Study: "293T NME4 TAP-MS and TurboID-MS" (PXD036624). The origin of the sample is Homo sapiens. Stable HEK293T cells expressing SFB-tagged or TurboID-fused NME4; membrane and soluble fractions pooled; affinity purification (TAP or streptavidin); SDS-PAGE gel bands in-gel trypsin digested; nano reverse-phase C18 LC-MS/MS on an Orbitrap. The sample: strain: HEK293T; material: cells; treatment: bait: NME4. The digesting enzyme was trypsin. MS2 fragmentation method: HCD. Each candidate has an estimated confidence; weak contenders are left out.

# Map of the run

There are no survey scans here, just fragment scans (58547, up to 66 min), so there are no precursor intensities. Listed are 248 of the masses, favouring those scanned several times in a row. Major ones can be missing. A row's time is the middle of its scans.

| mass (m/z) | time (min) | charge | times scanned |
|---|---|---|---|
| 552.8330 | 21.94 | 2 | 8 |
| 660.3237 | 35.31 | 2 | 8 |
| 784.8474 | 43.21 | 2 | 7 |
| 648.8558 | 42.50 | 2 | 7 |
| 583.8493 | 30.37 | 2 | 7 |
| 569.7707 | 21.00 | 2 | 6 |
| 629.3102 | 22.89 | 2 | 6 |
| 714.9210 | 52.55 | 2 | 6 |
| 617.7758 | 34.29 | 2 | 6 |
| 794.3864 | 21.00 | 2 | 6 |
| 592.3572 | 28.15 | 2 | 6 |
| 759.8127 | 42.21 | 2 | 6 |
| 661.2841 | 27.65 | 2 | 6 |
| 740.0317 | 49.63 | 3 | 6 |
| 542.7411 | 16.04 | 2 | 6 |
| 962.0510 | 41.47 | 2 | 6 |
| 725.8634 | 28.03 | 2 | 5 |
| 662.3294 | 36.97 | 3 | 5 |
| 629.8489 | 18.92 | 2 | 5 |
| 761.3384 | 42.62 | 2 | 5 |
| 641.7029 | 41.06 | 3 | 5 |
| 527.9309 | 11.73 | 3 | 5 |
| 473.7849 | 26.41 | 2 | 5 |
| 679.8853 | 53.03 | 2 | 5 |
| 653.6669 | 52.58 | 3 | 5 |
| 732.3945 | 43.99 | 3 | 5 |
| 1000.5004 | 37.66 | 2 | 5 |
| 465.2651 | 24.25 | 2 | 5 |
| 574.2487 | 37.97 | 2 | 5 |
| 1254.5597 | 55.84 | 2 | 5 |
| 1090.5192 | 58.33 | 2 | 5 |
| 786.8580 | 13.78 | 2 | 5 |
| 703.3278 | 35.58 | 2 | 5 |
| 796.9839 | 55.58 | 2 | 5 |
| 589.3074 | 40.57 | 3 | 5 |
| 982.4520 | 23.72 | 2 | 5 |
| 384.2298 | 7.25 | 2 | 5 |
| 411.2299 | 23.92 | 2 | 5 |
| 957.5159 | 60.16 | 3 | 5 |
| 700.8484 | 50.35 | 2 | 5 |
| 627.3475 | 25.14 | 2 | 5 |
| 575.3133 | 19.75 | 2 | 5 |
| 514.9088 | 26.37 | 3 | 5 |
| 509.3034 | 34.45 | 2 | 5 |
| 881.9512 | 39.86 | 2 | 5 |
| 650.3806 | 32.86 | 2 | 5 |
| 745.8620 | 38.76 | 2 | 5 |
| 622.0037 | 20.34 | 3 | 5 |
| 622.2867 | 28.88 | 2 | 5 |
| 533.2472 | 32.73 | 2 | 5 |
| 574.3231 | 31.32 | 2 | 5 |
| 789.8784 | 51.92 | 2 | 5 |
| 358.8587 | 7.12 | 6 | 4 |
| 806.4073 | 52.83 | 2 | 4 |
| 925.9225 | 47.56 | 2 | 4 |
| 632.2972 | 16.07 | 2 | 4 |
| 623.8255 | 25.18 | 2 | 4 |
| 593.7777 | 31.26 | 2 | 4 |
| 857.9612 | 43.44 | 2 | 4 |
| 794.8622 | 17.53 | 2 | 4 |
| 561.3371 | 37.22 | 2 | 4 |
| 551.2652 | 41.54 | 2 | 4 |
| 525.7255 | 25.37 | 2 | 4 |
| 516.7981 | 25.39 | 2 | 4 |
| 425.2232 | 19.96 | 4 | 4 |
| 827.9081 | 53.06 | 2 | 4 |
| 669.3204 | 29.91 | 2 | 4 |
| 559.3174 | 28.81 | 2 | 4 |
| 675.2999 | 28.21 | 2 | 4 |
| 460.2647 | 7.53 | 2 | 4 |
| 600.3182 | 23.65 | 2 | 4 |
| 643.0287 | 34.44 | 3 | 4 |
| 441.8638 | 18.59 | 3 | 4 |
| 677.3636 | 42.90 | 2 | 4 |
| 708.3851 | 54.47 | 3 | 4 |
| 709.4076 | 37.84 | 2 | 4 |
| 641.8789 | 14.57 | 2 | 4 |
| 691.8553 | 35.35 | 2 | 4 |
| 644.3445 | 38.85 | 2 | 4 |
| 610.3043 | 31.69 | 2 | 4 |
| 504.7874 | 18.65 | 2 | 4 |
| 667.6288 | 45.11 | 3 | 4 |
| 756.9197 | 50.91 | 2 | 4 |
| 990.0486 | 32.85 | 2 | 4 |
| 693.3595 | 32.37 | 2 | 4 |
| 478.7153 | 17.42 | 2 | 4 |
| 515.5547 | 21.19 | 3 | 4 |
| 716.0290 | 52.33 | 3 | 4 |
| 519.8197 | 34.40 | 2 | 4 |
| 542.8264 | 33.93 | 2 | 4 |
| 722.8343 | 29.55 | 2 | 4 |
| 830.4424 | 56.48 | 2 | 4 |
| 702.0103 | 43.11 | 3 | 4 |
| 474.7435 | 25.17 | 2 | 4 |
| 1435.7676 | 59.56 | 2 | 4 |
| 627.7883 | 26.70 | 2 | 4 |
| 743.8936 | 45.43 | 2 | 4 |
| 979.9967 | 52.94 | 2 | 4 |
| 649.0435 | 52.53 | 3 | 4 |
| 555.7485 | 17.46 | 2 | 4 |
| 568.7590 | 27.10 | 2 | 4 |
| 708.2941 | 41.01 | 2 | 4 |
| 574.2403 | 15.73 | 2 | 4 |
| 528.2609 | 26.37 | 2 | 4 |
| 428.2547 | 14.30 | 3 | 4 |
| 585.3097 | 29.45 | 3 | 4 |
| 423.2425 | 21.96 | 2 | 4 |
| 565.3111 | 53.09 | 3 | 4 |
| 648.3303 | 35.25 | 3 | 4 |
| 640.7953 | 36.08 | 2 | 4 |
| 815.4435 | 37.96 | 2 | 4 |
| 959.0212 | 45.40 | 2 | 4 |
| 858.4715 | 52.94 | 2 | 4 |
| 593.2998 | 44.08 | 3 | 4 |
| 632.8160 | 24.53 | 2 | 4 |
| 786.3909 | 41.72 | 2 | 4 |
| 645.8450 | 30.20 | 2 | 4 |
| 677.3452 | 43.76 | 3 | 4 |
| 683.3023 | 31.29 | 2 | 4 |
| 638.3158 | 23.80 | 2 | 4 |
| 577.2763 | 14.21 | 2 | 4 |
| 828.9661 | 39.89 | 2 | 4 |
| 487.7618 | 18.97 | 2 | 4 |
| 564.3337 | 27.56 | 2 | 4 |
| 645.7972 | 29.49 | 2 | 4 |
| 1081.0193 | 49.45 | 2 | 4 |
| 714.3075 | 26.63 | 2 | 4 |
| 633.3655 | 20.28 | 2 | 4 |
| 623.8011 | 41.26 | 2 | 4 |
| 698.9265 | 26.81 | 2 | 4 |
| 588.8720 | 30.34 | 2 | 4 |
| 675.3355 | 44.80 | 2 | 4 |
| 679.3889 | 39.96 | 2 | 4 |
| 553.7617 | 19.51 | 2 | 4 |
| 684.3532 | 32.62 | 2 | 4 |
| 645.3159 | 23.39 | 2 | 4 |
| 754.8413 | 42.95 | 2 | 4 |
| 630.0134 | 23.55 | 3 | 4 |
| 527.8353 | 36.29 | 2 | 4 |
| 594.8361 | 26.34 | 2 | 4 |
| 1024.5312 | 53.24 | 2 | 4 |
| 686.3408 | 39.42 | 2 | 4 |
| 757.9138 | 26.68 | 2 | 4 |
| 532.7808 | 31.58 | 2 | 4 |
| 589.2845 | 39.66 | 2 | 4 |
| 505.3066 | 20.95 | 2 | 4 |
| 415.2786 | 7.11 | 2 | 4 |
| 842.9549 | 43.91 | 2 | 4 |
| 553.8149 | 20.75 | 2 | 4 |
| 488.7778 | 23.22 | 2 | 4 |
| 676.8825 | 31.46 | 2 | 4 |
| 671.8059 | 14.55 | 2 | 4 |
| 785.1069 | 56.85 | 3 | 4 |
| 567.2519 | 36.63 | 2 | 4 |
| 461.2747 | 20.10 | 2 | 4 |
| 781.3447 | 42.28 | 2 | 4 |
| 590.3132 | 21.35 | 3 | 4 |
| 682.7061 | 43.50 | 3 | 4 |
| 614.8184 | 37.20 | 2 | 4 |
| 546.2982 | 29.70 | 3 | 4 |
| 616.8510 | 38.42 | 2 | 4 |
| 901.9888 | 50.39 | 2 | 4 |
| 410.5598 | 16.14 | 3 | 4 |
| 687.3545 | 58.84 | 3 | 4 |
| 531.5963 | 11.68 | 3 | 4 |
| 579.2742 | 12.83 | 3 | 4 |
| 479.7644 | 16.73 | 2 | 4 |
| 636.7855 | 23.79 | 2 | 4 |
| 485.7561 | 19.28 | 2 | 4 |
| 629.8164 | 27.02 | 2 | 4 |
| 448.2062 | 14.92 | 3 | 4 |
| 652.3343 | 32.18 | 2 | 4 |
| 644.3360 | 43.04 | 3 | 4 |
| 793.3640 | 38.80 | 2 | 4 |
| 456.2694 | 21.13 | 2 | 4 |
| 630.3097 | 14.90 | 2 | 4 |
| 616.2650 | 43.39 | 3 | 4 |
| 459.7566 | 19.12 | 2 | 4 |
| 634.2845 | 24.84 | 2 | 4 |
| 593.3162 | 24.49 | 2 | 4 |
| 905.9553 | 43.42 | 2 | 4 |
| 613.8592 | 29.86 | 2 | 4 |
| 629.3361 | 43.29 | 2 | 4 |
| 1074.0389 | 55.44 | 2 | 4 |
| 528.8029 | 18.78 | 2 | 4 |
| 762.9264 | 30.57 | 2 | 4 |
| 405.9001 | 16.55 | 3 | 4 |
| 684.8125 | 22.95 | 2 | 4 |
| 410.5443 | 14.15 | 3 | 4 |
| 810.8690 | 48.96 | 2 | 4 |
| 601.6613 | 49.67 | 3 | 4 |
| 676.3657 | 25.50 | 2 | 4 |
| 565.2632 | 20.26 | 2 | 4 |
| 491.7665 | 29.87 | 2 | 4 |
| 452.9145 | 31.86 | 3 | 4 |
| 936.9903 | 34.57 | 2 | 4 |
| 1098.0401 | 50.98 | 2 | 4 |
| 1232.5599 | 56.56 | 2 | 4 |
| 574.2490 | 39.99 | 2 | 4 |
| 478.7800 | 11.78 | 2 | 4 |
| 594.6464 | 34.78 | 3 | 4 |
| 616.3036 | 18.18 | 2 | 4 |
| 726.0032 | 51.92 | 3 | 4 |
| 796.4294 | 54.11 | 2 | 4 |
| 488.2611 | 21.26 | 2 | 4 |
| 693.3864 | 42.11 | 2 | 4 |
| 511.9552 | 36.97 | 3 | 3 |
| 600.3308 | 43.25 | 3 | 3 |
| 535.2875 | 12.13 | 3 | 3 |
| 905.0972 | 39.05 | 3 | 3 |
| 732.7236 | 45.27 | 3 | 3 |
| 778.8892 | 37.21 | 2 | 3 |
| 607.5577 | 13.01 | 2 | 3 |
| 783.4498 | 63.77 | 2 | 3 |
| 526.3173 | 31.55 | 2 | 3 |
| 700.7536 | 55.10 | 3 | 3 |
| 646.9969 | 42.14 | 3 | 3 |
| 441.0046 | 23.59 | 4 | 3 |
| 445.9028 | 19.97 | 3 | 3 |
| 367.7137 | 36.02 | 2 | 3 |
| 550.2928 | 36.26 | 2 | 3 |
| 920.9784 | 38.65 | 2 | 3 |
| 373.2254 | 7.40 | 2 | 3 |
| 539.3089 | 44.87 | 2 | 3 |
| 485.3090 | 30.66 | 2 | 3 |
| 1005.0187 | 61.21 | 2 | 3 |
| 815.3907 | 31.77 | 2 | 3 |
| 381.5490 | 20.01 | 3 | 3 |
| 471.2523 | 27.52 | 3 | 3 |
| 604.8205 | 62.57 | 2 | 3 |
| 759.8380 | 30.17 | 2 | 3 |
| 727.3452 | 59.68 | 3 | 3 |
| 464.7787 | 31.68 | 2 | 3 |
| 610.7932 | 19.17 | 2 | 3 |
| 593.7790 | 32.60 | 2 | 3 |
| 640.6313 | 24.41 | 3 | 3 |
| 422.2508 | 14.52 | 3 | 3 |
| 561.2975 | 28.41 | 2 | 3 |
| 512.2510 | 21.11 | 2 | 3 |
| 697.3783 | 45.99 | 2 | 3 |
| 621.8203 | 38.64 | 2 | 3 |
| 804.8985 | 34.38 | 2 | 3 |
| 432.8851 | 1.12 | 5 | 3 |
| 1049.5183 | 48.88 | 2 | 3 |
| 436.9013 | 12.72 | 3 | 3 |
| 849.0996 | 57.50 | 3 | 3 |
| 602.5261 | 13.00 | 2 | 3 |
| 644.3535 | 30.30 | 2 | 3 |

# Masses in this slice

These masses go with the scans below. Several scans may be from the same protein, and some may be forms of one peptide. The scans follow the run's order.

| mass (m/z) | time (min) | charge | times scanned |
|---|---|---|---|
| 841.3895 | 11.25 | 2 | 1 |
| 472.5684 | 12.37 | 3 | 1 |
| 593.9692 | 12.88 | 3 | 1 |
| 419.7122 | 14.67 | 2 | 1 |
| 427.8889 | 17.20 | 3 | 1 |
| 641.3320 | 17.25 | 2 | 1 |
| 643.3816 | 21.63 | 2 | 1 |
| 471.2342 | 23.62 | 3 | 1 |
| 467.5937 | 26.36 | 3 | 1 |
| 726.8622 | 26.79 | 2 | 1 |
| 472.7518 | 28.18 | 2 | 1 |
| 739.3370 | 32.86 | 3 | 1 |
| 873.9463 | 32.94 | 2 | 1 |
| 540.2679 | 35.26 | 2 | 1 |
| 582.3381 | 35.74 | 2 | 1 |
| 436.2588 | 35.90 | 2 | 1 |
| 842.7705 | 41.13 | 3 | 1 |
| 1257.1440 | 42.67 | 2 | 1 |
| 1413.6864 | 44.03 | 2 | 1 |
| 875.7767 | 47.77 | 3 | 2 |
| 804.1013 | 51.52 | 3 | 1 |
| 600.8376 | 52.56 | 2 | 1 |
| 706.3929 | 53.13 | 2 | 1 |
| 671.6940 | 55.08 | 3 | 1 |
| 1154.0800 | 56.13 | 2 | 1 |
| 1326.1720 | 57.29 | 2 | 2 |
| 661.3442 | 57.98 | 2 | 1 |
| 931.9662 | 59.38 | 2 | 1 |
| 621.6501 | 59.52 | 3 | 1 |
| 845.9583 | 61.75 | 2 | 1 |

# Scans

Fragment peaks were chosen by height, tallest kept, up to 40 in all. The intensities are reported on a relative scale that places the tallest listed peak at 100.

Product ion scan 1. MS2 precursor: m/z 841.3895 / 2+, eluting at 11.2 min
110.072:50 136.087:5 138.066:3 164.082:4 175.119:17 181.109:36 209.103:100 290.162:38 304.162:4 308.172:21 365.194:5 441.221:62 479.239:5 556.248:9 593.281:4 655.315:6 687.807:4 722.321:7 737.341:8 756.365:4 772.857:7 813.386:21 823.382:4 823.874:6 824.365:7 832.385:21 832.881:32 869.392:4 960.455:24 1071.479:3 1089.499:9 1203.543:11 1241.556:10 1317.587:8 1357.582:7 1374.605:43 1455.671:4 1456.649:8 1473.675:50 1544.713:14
Interpretation: HAVGNNEFGTVDHER
How sure: 0.99
Protein: [Pyruvate dehydrogenase [acetyl-transferring]]-phosphatase 1, mitochondrial (PDP1, Q9P0J1)
Assignments:
mz,ion
175.119,y1
304.162,y2
441.221,y3
556.248,y4
655.315,y5
756.365,y6
813.386,y7
960.455,y8
1089.499,y9
1203.543,y10
1317.587,y11
1374.605,y12
687.807,y12++
1473.675,y13
737.341,y13++
1544.713,y14
772.857,y14++
209.103,b2
308.172,b3
365.194,b4
479.239,b5
593.281,b6
722.321,b7
869.392,b8
1241.556,b12
1071.479,y9-H2O
1357.582,y12-NH3
1455.671,y13-H2O
1456.649,y13-NH3
290.162,b3-H2O
181.109,a2
832.385,parent-H2O++
832.881,parent-NH3++
110.072,imm(H)

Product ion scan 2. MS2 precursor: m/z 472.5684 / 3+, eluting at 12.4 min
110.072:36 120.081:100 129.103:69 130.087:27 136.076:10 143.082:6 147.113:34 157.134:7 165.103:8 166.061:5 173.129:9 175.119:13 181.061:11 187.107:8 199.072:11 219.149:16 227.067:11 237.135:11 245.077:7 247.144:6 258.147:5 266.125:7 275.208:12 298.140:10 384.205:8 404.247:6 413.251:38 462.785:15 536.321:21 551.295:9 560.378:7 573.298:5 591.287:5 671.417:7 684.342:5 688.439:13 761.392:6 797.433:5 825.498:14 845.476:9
Interpretation: FQSINHNEIGEK
How sure: 0.60
Protein: Very large A-kinase anchor protein (CRYBG3, Q68DQ2), if the peptide is right
Assignments:
mz,ion
147.113,y1
129.103,y1-H2O
130.087,y1-NH3
258.147,y2-H2O
110.072,imm(H)
120.081,imm(F)

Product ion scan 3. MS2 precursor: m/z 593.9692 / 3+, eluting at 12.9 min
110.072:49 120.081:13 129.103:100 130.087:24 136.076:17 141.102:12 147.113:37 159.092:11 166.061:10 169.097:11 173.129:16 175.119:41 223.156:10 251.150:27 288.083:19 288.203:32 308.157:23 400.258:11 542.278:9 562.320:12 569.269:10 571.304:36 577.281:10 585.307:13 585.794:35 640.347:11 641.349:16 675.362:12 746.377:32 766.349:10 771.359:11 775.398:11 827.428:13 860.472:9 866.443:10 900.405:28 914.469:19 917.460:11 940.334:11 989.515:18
Interpretation: VKEAHETAPAPLEMEK
How sure: 0.60
Protein: Very large A-kinase anchor protein (CRYBG3, Q68DQ2), if the peptide is right
Assignments:
mz,ion
147.113,y1
746.377,y6
914.469,y8
866.443,b8
129.103,y1-H2O
130.087,y1-NH3
110.072,imm(H)

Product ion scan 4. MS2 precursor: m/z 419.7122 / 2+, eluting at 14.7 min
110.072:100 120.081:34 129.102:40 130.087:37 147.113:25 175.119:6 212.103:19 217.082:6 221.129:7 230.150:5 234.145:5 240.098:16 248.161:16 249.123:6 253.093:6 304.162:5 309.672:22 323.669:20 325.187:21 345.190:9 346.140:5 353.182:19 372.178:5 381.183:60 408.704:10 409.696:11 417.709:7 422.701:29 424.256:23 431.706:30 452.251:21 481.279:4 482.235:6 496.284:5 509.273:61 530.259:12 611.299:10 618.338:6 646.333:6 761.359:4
Interpretation: INMVSM(+15.99)K
How sure: 0.60
Alternatives: INM(+15.99)VSMK (confidence 0.10); TSDVTSTK (confidence 0.05)
Protein: Pantothenate kinase 1 (PANK1, Q8TE04), if the peptide is right
Assignments (best match):
mz,ion
147.113,y1
381.183,y3
611.299,y5
129.102,y1-H2O
130.087,y1-NH3
230.150,y2-CH4SO

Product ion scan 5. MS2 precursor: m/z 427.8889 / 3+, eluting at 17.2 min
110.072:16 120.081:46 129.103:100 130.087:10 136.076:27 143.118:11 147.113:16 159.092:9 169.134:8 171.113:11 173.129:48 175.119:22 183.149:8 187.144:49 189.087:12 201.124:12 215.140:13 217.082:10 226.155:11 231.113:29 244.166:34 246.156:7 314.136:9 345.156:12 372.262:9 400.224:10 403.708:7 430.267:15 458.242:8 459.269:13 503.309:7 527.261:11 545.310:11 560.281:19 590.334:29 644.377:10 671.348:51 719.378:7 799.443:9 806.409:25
Interpretation: QFSISESMKPK
How sure: 0.99
Protein: Succinate dehydrogenase assembly factor 3, mitochondrial (SDHAF3, Q9NRP4)
Assignments:
mz,ion
147.113,y1
244.166,y2
372.262,y3
590.334,y5
719.378,y6
806.409,y7
403.708,y7++
129.103,y1-H2O
130.087,y1-NH3
226.155,y2-H2O
345.156,b3-H2O
458.242,b4-H2O
120.081,imm(F)

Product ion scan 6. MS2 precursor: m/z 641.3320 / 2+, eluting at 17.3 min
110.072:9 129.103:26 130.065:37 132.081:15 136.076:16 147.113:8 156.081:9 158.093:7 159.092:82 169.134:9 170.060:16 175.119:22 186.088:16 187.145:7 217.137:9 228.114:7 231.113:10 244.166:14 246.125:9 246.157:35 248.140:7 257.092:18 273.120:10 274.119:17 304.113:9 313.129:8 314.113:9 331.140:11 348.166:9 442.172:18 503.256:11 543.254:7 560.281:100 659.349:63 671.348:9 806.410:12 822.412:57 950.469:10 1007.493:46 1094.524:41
Same neutral mass as scan 5, at another charge and at about the same time. Shared peaks include that scan's y1, y2 and y7.
Interpretation: QFSISESMKPK
How sure: 0.90
Protein: Succinate dehydrogenase assembly factor 3, mitochondrial (SDHAF3, Q9NRP4)
Assignments:
mz,ion
147.113,y1
244.166,y2
806.410,y7
129.103,y1-H2O
248.140,a2

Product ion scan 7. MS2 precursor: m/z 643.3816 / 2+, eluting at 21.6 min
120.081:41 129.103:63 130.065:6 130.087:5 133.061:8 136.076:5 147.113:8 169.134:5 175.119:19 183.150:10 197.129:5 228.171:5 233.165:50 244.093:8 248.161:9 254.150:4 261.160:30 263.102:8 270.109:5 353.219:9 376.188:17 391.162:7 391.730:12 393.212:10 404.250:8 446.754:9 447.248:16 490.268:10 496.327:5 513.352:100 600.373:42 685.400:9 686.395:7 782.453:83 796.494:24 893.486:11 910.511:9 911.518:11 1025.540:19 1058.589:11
Interpretation: KVFDPVPVGVTK
How sure: 0.99
Protein: ATP-dependent RNA helicase A (DHX9, Q08211)
Assignments:
mz,ion
147.113,y1
248.161,y2
404.250,y4
600.373,y6
796.494,y8
911.518,y9
1058.589,y10
228.171,b2
490.268,b4
686.395,b6
129.103,y1-H2O
130.087,y1-NH3
254.150,internal PVG
353.219,internal VPVG
120.081,imm(F)

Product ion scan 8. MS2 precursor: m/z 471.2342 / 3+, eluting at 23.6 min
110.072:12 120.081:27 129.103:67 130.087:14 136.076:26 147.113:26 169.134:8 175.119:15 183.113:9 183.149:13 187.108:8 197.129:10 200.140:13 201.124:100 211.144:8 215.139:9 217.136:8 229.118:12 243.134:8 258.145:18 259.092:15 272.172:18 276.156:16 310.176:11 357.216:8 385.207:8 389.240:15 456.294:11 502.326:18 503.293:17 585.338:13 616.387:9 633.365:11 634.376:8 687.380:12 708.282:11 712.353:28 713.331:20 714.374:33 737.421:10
Interpretation: KSFN(+0.98)DDAMLIEK
How sure: 0.80
Alternatives: KSFNDDAMLIEK as its M+1 isotope (confidence 0.05)
A deamidated peptide is hard to tell from a heavier isotope of the unmodified one.
Protein: Methylcrotonoyl-CoA carboxylase subunit alpha, mitochondrial (MCCC1, Q96RQ3)
Assignments (best match):
mz,ion
147.113,y1
276.156,y2
389.240,y3
502.326,y4
633.365,y5
708.282,b6
129.103,y1-H2O
130.087,y1-NH3
258.145,y2-H2O
687.380,y6-NH3
120.081,imm(F)

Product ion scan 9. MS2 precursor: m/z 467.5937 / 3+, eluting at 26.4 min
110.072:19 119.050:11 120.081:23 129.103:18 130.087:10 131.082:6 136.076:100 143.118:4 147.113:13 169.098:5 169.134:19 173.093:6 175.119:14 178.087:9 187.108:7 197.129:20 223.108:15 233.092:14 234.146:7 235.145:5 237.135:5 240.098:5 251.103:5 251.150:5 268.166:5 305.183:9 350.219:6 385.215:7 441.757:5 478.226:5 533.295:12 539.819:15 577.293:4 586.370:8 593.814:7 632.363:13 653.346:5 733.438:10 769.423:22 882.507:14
Interpretation: EVLELGQVLDTGK
How sure: 0.90
Alternatives: YSAPVIHVLDASK as its M+1 isotope (confidence 0.05)
More than one peptide fits the precursor and some of the fragments.
Protein: Protein canopy homolog 4 (CNPY4, Q8N129)
Assignments (best match):
mz,ion
147.113,y1
305.183,y3
533.295,y5
632.363,y6
129.103,y1-H2O
130.087,y1-NH3
187.108,y2-NH3

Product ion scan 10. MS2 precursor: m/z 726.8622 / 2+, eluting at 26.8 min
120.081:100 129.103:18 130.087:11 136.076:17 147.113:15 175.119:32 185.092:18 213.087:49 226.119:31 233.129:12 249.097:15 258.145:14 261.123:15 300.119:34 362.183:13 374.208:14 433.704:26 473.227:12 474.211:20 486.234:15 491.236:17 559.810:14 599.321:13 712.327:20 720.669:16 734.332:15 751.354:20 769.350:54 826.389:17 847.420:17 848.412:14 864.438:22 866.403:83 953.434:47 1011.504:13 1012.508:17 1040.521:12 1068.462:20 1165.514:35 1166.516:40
Interpretation: no reliable match

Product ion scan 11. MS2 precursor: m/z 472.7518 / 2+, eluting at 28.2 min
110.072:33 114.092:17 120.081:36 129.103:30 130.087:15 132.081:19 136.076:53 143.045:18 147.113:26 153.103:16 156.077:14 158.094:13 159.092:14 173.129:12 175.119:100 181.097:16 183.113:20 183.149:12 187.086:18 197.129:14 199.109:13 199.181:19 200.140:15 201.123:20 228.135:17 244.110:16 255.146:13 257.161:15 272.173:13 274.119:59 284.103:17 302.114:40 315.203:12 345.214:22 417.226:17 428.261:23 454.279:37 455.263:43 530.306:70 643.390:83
Interpretation: DWILQNR
How sure: 0.90
Protein: Very large A-kinase anchor protein (CRYBG3, Q68DQ2)
Assignments:
mz,ion
175.119,y1
530.306,y4
643.390,y5
302.114,b2
158.094,y1-NH3
284.103,b2-H2O
274.119,a2
159.092,imm(W)

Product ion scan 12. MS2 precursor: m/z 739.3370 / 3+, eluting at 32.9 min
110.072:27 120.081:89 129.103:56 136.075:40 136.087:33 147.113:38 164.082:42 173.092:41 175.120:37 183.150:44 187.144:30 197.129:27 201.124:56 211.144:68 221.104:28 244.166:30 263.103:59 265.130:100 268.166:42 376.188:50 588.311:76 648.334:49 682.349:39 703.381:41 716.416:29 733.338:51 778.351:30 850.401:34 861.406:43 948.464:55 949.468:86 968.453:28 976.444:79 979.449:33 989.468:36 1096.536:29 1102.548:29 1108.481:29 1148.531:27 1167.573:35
Interpretation: (+26.02)-HTPLVEFEEEESDKRESE
How sure: 0.35
Protein: Methylcrotonoyl-CoA carboxylase subunit alpha, mitochondrial (MCCC1, Q96RQ3), if the peptide is right
Assignments:
mz,ion
648.334,y5
850.401,y7
979.449,y8
1108.481,y9
976.444,y16++
164.082,b1
265.130,b2
703.381,b6
136.087,a1
733.338,parent-H2O+++
376.188,internal VEF
110.072,imm(H)
120.081,imm(F)

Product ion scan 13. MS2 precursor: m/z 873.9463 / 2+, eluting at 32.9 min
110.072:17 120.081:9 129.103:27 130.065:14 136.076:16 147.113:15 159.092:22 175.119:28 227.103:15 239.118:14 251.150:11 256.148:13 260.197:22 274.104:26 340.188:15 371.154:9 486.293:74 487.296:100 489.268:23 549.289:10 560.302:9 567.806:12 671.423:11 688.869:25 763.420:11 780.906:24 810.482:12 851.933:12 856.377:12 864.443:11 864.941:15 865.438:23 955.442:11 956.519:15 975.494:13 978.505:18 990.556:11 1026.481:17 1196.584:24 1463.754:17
Interpretation: WPPLVNDDIHAPGTSK
How sure: 0.90
Protein: Very large A-kinase anchor protein (CRYBG3, Q68DQ2)
Assignments:
mz,ion
147.113,y1
489.268,y5
560.302,y6
1463.754,y14
780.906,y15++
129.103,y1-H2O
256.148,a2
864.941,parent-H2O++
865.438,parent-NH3++
110.072,imm(H)
159.092,imm(W)

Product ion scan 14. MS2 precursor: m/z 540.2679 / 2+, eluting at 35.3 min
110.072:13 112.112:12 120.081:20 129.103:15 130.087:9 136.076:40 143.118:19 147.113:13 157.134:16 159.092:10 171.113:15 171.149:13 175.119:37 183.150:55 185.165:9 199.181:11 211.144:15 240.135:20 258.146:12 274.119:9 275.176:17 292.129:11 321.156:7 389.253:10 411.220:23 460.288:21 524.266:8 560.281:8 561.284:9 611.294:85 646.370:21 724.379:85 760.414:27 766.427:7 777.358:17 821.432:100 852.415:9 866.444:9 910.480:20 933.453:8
Interpretation: unassigned

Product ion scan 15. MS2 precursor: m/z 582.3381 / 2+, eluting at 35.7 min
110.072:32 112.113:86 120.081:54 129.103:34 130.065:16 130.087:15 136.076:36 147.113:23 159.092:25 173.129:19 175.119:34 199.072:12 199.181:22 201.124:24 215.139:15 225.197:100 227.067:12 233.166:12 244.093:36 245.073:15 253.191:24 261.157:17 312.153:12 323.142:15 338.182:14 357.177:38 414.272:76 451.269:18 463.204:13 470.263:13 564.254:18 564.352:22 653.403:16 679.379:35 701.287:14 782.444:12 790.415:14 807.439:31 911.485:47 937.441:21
Interpretation: (+26.02)-IIEEAPAPGIK
How sure: 0.80
Protein: Methylcrotonoyl-CoA carboxylase subunit alpha, mitochondrial (MCCC1, Q96RQ3), if the peptide is right
Assignments:
mz,ion
147.113,y1
414.272,y4
653.403,y7
782.444,y8
911.485,y9
253.191,b2
129.103,y1-H2O
130.087,y1-NH3
112.113,a1
225.197,a2

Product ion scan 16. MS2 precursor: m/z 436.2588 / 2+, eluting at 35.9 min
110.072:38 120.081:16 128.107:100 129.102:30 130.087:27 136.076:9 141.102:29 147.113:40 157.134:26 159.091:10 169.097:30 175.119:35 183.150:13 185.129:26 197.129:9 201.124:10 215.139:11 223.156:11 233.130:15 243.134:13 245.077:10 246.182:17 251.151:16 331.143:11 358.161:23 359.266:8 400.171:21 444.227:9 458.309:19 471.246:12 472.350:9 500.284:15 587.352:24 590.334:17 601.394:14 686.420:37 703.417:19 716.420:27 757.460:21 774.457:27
Interpretation: PAIMQALK
How sure: 0.99
Protein: Threonine synthase-like 1 (THNSL1, Q8IYQ7)
Assignments:
mz,ion
147.113,y1
590.334,y5
703.417,y6
774.457,y7
169.097,b2
129.102,y1-H2O
130.087,y1-NH3
141.102,a2
331.143,internal MQA
444.227,internal AIMQ

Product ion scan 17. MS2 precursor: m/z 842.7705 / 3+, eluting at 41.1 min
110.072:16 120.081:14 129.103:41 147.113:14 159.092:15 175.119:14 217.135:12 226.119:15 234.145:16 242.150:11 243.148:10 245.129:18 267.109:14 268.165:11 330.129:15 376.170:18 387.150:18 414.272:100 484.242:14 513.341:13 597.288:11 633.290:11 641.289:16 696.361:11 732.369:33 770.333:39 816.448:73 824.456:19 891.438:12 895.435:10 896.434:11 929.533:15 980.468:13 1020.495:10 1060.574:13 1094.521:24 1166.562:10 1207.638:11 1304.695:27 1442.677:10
Interpretation: DSTTVHEPINKPFMLPSLADVSK
How sure: 0.99
Protein: Glutamyl-tRNA(Gln) amidotransferase subunit A, mitochondrial (QRSL1, Q9H0R6)
Assignments:
mz,ion
147.113,y1
234.145,y2
816.448,y8
929.533,y9
1060.574,y10
1207.638,y11
1304.695,y12
641.289,b6
770.333,b7
980.468,b9
1094.521,b10
129.103,y1-H2O
387.150,b4-H2O
217.135,internal PF-CO
243.148,internal NK
245.129,internal PF
267.109,internal HE
376.170,internal PFM
484.242,internal PSLAD
110.072,imm(H)
120.081,imm(F)

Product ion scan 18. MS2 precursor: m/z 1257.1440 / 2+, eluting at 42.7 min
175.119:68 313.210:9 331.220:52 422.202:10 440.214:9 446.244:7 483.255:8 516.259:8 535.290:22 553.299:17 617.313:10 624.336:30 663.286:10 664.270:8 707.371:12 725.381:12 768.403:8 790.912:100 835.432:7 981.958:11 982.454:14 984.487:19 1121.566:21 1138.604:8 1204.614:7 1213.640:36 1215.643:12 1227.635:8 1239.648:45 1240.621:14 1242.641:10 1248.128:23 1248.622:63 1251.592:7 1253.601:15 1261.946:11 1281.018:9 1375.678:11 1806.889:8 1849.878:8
Interpretation: NVSSILGFDSNQLPANAPIEDRR
How sure: 0.60
Protein: [Pyruvate dehydrogenase [acetyl-transferring]]-phosphatase 1, mitochondrial (PDP1, Q9P0J1), if the peptide is right
Assignments:
mz,ion
175.119,y1
331.220,y2
446.244,y3
1138.604,y10
790.912,y14++
1375.678,b13
313.210,y2-H2O
768.403,y6-NH3
1121.566,y10-NH3
483.255,b5-H2O
1248.128,parent-H2O++
1248.622,parent-NH3++

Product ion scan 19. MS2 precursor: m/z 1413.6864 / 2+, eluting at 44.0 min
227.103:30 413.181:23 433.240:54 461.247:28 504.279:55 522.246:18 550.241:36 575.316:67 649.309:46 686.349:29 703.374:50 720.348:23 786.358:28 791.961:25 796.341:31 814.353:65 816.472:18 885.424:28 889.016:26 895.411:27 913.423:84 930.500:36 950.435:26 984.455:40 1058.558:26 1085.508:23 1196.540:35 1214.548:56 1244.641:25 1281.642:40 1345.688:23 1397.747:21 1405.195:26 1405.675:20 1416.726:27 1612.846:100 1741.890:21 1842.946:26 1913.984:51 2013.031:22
Interpretation: TYPEWHVATEPVATWQNIQAAGTQK
How sure: 0.90
Protein: Deoxyguanosine kinase, mitochondrial (DGUOK, Q16854)
Assignments:
mz,ion
433.240,y4
504.279,y5
575.316,y6
703.374,y7
930.500,y9
1058.558,y10
1244.641,y11
1345.688,y12
1416.726,y13
1612.846,y15
1741.890,y16
1842.946,y17
1913.984,y18
2013.031,y19
1281.642,y23++
814.353,b6
913.423,b7
984.455,b8
1085.508,b9
1214.548,b10
686.349,y7-NH3
796.341,b6-H2O
895.411,b7-H2O
1196.540,b10-H2O
786.358,a6
885.424,a7
1405.195,parent-NH3++
227.103,internal PE
413.181,internal PEW
550.241,internal PEWH
649.309,internal PEWHV
720.348,internal PEWHVA

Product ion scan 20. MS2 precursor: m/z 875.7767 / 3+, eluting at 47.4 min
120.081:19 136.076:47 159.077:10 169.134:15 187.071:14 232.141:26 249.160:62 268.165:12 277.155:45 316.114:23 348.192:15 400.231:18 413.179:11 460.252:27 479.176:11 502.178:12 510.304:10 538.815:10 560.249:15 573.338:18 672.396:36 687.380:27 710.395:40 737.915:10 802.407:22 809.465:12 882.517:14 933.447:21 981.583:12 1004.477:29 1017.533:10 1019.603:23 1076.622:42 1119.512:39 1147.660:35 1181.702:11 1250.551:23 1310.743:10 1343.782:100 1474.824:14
Interpretation: IYAEDPSNNFMPVAGPLVHLSTPR
How sure: 0.99
Protein: Methylcrotonoyl-CoA carboxylase subunit alpha, mitochondrial (MCCC1, Q96RQ3)
Assignments:
mz,ion
460.252,y4
573.338,y5
710.395,y6
809.465,y7
1019.603,y9
510.304,y9++
1076.622,y10
538.815,y10++
1147.660,y11
1343.782,y13
672.396,y13++
1474.824,y14
737.915,y14++
1017.533,y19++
277.155,b2
348.192,b3
249.160,a2
268.165,internal PVA
413.179,internal PSNN
479.176,internal YAED
560.249,internal PSNNF
120.081,imm(F)
136.076,imm(Y)
Probably co-isolated: DAEDAMDAMDGAVLDGR, charge 2, m/z 876.36; its peaks: b2 187.071, y2 232.141, b3 316.114, b5 502.178, y7 687.380, y8 802.407, y9 933.447, y11 1119.512, y12 1250.551

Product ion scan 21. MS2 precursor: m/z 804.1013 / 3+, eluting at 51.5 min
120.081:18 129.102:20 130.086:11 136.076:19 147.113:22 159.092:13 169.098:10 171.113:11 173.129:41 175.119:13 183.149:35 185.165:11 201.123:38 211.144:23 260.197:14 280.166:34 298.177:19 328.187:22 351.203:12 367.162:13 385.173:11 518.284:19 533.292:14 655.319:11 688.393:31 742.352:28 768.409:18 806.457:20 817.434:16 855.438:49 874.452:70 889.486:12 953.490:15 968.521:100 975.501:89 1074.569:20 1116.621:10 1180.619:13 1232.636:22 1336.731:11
Interpretation: TVEFQHIIPISAVTGEGIEELK
How sure: 0.99
Protein: GTP-binding protein 10 (GTPBP10, A4D1E9)
Assignments:
mz,ion
147.113,y1
260.197,y2
518.284,y4
688.393,y6
817.434,y7
874.452,y8
975.501,y9
1074.569,y10
1232.636,y12
201.123,b2
742.352,b6
855.438,b7
968.521,b8
533.292,b9++
1336.731,b12
129.102,y1-H2O
130.086,y1-NH3
173.129,a2
171.113,internal AV
183.149,internal IP-CO
211.144,internal IP
280.166,internal PIS-H2O
298.177,internal PIS
120.081,imm(F)

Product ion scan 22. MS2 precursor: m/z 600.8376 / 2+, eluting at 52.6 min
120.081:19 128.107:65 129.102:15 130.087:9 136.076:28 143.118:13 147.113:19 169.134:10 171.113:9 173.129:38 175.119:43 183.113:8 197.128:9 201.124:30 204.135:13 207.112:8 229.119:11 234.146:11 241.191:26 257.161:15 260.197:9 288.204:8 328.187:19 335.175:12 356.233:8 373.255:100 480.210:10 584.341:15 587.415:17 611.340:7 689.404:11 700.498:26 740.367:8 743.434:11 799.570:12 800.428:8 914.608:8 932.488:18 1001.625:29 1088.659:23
Interpretation: (+42.01)-LLDQGALLMGK
How sure: 0.70
Protein: Glutamyl-tRNA(Gln) amidotransferase subunit A, mitochondrial (QRSL1, Q9H0R6), if the peptide is right
Assignments:
mz,ion
147.113,y1
204.135,y2
335.175,y3
689.404,y7
932.488,y9
129.102,y1-H2O
130.087,y1-NH3
800.428,y8-NH3
128.107,a1
241.191,a2

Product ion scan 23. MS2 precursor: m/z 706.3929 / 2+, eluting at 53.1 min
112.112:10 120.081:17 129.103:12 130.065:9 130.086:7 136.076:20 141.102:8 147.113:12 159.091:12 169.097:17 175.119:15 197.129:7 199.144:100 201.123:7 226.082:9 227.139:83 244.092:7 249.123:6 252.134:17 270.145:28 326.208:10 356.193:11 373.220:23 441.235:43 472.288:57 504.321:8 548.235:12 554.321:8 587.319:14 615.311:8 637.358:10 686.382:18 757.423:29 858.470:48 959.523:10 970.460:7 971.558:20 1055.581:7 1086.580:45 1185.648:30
Interpretation: (+26.02)-SLVDLTAVDVPTR
How sure: 0.85
Protein: NADH dehydrogenase [ubiquinone] iron-sulfur protein 3, mitochondrial (NDUFS3, O75489)
Assignments:
mz,ion
175.119,y1
373.220,y3
472.288,y4
587.319,y5
686.382,y6
757.423,y7
858.470,y8
971.558,y9
1086.580,y10
1185.648,y11
227.139,b2
326.208,b3
441.235,b4
554.321,b5
356.193,y3-NH3
637.358,b6-H2O
199.144,a2
197.129,internal VP

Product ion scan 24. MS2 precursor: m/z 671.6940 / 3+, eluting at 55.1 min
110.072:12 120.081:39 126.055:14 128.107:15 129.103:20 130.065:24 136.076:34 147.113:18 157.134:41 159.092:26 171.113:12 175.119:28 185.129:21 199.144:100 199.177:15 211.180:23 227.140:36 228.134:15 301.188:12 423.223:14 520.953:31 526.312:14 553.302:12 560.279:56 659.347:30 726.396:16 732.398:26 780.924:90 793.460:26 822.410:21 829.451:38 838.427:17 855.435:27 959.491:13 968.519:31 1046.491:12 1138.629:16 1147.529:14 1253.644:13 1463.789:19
Interpretation: (+42.01)-AIEPPPLDAVIEAEHTLR
How sure: 0.75
Protein: ATP-dependent RNA helicase A (DHX9, Q08211), if the peptide is right
Assignments:
mz,ion
175.119,y1
526.312,y4
726.396,y6
855.435,y7
968.519,y8
1138.629,y10
1253.644,y11
1463.789,y13
732.398,y13++
780.924,y14++
829.451,y15++
553.302,y15+++
227.140,b2
199.144,a2
171.113,internal AV
423.223,internal PPLD
110.072,imm(H)

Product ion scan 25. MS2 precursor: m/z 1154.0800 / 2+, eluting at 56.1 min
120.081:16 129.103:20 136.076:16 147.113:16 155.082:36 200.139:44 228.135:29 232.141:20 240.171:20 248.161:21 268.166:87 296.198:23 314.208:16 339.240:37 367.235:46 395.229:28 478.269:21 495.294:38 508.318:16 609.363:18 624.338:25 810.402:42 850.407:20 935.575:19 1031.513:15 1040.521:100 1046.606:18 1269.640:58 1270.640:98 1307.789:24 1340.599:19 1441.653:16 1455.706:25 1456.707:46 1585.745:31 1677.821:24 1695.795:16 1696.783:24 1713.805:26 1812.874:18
Interpretation: NLPGLVQ(+0.98)EGEPFSEEATLFTK
How sure: 0.30
Protein: Staphylococcal nuclease domain-containing protein 1 (SND1, Q7KZF4), if the peptide is right
Assignments:
mz,ion
147.113,y1
248.161,y2
395.229,y3
508.318,y4
609.363,y5
1269.640,y11
1455.706,y13
1713.805,y15
1812.874,y16
1040.521,y19++
228.135,b2
495.294,b5
129.103,y1-H2O
1695.795,y15-H2O
1696.783,y15-NH3
1031.513,y19-H2O++
478.269,b5-NH3
200.139,a2
155.082,internal PG
268.166,internal LPG
367.235,internal PGLV
120.081,imm(F)

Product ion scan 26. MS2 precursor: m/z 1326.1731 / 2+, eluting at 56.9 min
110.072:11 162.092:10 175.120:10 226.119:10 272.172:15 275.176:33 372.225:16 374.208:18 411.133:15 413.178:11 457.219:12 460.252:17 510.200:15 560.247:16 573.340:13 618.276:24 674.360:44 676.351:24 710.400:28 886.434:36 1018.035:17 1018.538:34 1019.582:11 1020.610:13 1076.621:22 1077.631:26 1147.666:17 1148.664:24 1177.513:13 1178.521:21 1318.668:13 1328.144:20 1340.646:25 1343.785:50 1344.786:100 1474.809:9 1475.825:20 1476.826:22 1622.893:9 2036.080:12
Relative to scan 20, the neutral mass is about 26.02 Da heavier. The peaks in common include that scan's y4, y5, y6, y9, y10, y11, y13 and y14. Shifted by that mass: that scan's b3 to 374.208.
Interpretation: (+26.02)-IYAEDPSNNFMPVAGPLVHLSTPR
How sure: 0.85
Protein: Methylcrotonoyl-CoA carboxylase subunit alpha, mitochondrial (MCCC1, Q96RQ3)
Assignments:
mz,ion
175.120,y1
272.172,y2
460.252,y4
573.340,y5
710.400,y6
1019.582,y9
1076.621,y10
1147.666,y11
1343.785,y13
1474.809,y14
374.208,b3
618.276,b5
1177.513,b10
275.176,a2
226.119,internal AGP
413.178,internal PSNN
560.247,internal PSNNF
110.072,imm(H)
1077.631,y10 iso1
1148.664,y11 iso1

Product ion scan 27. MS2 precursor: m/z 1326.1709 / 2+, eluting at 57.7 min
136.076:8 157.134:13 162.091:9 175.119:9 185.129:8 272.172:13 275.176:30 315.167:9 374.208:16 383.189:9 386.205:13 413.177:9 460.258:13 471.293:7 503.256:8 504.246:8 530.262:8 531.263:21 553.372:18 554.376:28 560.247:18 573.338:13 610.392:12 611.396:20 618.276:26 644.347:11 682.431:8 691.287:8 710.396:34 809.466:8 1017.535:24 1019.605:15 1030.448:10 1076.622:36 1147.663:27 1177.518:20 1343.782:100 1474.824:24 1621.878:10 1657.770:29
Same precursor as scan 26. Shared peaks include scan 26's y4, y5, y6, y9, y10, y11, y13 and y14.
Interpretation: (+26.02)-IYAEDPSNNFMPVAGPLVHLSTPR
How sure: 0.90
Protein: Methylcrotonoyl-CoA carboxylase subunit alpha, mitochondrial (MCCC1, Q96RQ3)
Assignments:
mz,ion
175.119,y1
272.172,y2
460.258,y4
573.338,y5
710.396,y6
809.466,y7
1019.605,y9
1076.622,y10
1147.663,y11
1343.782,y13
1474.824,y14
1621.878,y15
1017.535,y19++
374.208,b3
503.256,b4
618.276,b5
1030.448,b9
1177.518,b10
275.176,a2
413.177,internal PSNN
560.247,internal PSNNF
691.287,internal PSNNFM
136.076,imm(Y)

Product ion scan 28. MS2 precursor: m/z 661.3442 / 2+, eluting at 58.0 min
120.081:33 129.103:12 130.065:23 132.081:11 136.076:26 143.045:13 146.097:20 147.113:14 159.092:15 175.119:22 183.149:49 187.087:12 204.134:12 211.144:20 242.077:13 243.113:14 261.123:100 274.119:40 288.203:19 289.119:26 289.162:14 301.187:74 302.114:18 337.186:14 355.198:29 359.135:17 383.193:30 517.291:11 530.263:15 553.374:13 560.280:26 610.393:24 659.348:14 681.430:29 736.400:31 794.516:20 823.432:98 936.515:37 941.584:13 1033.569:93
Interpretation: (+26.02)-DFPLSGYVELR
How sure: 0.85
Protein: NADH dehydrogenase [ubiquinone] iron-sulfur protein 3, mitochondrial (NDUFS3, O75489)
Assignments:
mz,ion
175.119,y1
288.203,y2
736.400,y6
823.432,y7
936.515,y8
1033.569,y9
517.291,y9++
289.119,b2
261.123,a2
183.149,internal PL-CO
211.144,internal PL
355.198,internal PLSG
120.081,imm(F)
136.076,imm(Y)

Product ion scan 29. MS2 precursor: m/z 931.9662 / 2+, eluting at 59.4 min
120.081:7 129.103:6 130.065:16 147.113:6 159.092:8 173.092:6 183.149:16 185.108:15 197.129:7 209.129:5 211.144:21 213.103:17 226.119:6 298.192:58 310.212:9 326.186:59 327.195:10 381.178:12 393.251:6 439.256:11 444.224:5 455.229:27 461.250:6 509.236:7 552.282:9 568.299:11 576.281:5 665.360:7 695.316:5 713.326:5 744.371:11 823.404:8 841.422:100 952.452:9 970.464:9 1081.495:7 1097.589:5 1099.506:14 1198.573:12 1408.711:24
Interpretation: (+26.02)-LWEPLVEEPPADQWK
How sure: 0.90
Protein: NADH dehydrogenase [ubiquinone] 1 alpha subcomplex subunit 5 (NDUFA5, Q16718)
Assignments:
mz,ion
147.113,y1
461.250,y3
576.281,y4
744.371,y6
841.422,y7
970.464,y8
1099.506,y9
1198.573,y10
1408.711,y12
326.186,b2
455.229,b3
552.282,b4
665.360,b5
129.103,y1-H2O
444.224,y3-NH3
823.404,y7-H2O
952.452,y8-H2O
1081.495,y9-H2O
298.192,a2
183.149,internal PL-CO
211.144,internal PL
310.212,internal PLV
381.178,internal PPAD
439.256,internal EPLV
509.236,internal PPADQ
568.299,internal PLVEE
695.316,internal PPADQW
159.092,imm(W)

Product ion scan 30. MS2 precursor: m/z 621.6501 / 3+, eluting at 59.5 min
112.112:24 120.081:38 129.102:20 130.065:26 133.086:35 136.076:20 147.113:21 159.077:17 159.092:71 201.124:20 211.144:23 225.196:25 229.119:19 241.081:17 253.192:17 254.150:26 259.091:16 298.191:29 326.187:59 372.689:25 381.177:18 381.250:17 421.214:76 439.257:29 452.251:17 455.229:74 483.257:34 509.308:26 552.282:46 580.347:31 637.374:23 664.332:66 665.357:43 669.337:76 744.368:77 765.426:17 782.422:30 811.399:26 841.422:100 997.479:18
Same neutral mass as scan 29, in a different charge state and at about the same time. Recurring here: that scan's b2, b3, b4, y1, y6 and y7.
Interpretation: (+26.02)-LWEPLVEEPPADQWK
How sure: 0.90
Protein: NADH dehydrogenase [ubiquinone] 1 alpha subcomplex subunit 5 (NDUFA5, Q16718)
Assignments:
mz,ion
147.113,y1
744.368,y6
372.689,y6++
841.422,y7
421.214,y7++
326.187,b2
455.229,b3
552.282,b4
129.102,y1-H2O
112.112,a1
298.191,a2
201.124,internal VE-CO
211.144,internal PL
229.119,internal VE
241.081,internal EE-H2O
259.091,internal EE
381.177,internal PPAD
439.257,internal EPLV
159.092,imm(W)

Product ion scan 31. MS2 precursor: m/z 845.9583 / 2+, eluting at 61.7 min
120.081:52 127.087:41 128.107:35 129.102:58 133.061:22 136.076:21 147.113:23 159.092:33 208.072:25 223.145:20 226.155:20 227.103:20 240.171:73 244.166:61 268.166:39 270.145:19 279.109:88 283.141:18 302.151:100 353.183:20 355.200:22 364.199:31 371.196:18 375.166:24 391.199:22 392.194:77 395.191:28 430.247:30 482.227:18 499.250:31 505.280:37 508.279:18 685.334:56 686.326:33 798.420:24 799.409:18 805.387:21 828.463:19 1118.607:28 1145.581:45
Interpretation: (+26.02)-QLSAFGEYVAEILPK
How sure: 0.40
Protein: NADH dehydrogenase [ubiquinone] iron-sulfur protein 3, mitochondrial (NDUFS3, O75489), if the peptide is right
Assignments:
mz,ion
147.113,y1
244.166,y2
1118.607,y10
268.166,b2
355.200,b3
129.102,y1-H2O
226.155,y2-H2O
127.087,a1
240.171,a2
120.081,imm(F)
136.076,imm(Y)

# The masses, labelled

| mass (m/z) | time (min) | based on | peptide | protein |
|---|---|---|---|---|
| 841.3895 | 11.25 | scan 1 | HAVGNNEFGTVDHER | PDP1 |
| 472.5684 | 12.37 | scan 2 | FQSINHNEIGEK (uncertain) | CRYBG3, if the peptide is right |
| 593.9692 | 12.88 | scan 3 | VKEAHETAPAPLEMEK (uncertain) | CRYBG3, if the peptide is right |
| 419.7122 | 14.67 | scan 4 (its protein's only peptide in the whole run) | INMVSM(+15.99)K (uncertain) | PANK1, if the peptide is right (rests on one peptide) |
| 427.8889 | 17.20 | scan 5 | QFSISESMKPK | SDHAF3 |
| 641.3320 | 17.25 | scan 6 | QFSISESMKPK | SDHAF3 |
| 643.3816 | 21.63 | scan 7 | KVFDPVPVGVTK | DHX9 |
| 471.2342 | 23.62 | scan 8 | KSFN(+0.98)DDAMLIEK (uncertain) | MCCC1 |
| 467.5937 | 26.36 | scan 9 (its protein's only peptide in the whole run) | EVLELGQVLDTGK | CNPY4 (rests on one peptide) |
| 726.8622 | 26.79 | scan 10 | unknown | - |
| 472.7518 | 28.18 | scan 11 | DWILQNR | CRYBG3 |
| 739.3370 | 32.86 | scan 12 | (+26.02)-HTPLVEFEEEESDKRESE (only a guess) | MCCC1, if the peptide is right |
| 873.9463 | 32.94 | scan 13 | WPPLVNDDIHAPGTSK | CRYBG3 |
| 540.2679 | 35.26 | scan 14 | unknown | - |
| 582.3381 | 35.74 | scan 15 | (+26.02)-IIEEAPAPGIK (uncertain) | MCCC1, if the peptide is right |
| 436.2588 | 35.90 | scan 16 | PAIMQALK | THNSL1 |
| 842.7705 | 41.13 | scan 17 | DSTTVHEPINKPFMLPSLADVSK | QRSL1 |
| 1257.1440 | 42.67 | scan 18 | NVSSILGFDSNQLPANAPIEDRR (uncertain) | PDP1, if the peptide is right |
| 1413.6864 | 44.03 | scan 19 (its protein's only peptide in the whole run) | TYPEWHVATEPVATWQNIQAAGTQK | DGUOK (rests on one peptide) |
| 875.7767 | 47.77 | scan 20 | IYAEDPSNNFMPVAGPLVHLSTPR | MCCC1 |
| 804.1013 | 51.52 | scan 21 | TVEFQHIIPISAVTGEGIEELK | GTPBP10 |
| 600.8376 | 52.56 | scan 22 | (+42.01)-LLDQGALLMGK (uncertain) | QRSL1, if the peptide is right |
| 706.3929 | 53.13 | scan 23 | (+26.02)-SLVDLTAVDVPTR | NDUFS3 |
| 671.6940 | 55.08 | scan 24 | (+42.01)-AIEPPPLDAVIEAEHTLR (uncertain) | DHX9, if the peptide is right |
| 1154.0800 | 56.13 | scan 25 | NLPGLVQ(+0.98)EGEPFSEEATLFTK (only a guess) | SND1, if the peptide is right |
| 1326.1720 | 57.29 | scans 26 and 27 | (+26.02)-IYAEDPSNNFMPVAGPLVHLSTPR | MCCC1 |
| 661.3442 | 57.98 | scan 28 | (+26.02)-DFPLSGYVELR | NDUFS3 |
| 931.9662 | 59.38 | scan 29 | (+26.02)-LWEPLVEEPPADQWK | NDUFA5 |
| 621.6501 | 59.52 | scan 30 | (+26.02)-LWEPLVEEPPADQWK | NDUFA5 |
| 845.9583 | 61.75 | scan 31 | (+26.02)-QLSAFGEYVAEILPK (only a guess) | NDUFS3, if the peptide is right |

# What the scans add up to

- Scans 8, 20, 26 and 27: 2 peptides of Methylcrotonoyl-CoA carboxylase subunit alpha, mitochondrial (MCCC1, Q96RQ3). These scans cover residues 237-248 and 386-409 of its 725 residues. Scans 12 and 15 may belong here too.
- Scans 11 and 13: 2 peptides of Very large A-kinase anchor protein (CRYBG3, Q68DQ2). These scans cover residues 1478-1493 and 2361-2367 of its 2970 residues. Scans 2 and 3 may belong here too.
- Scans 23 and 28: 2 peptides of NADH dehydrogenase [ubiquinone] iron-sulfur protein 3, mitochondrial (NDUFS3, O75489). These scans cover residues 110-122 and 201-211 of its 264 residues. Scan 31 may belong here too.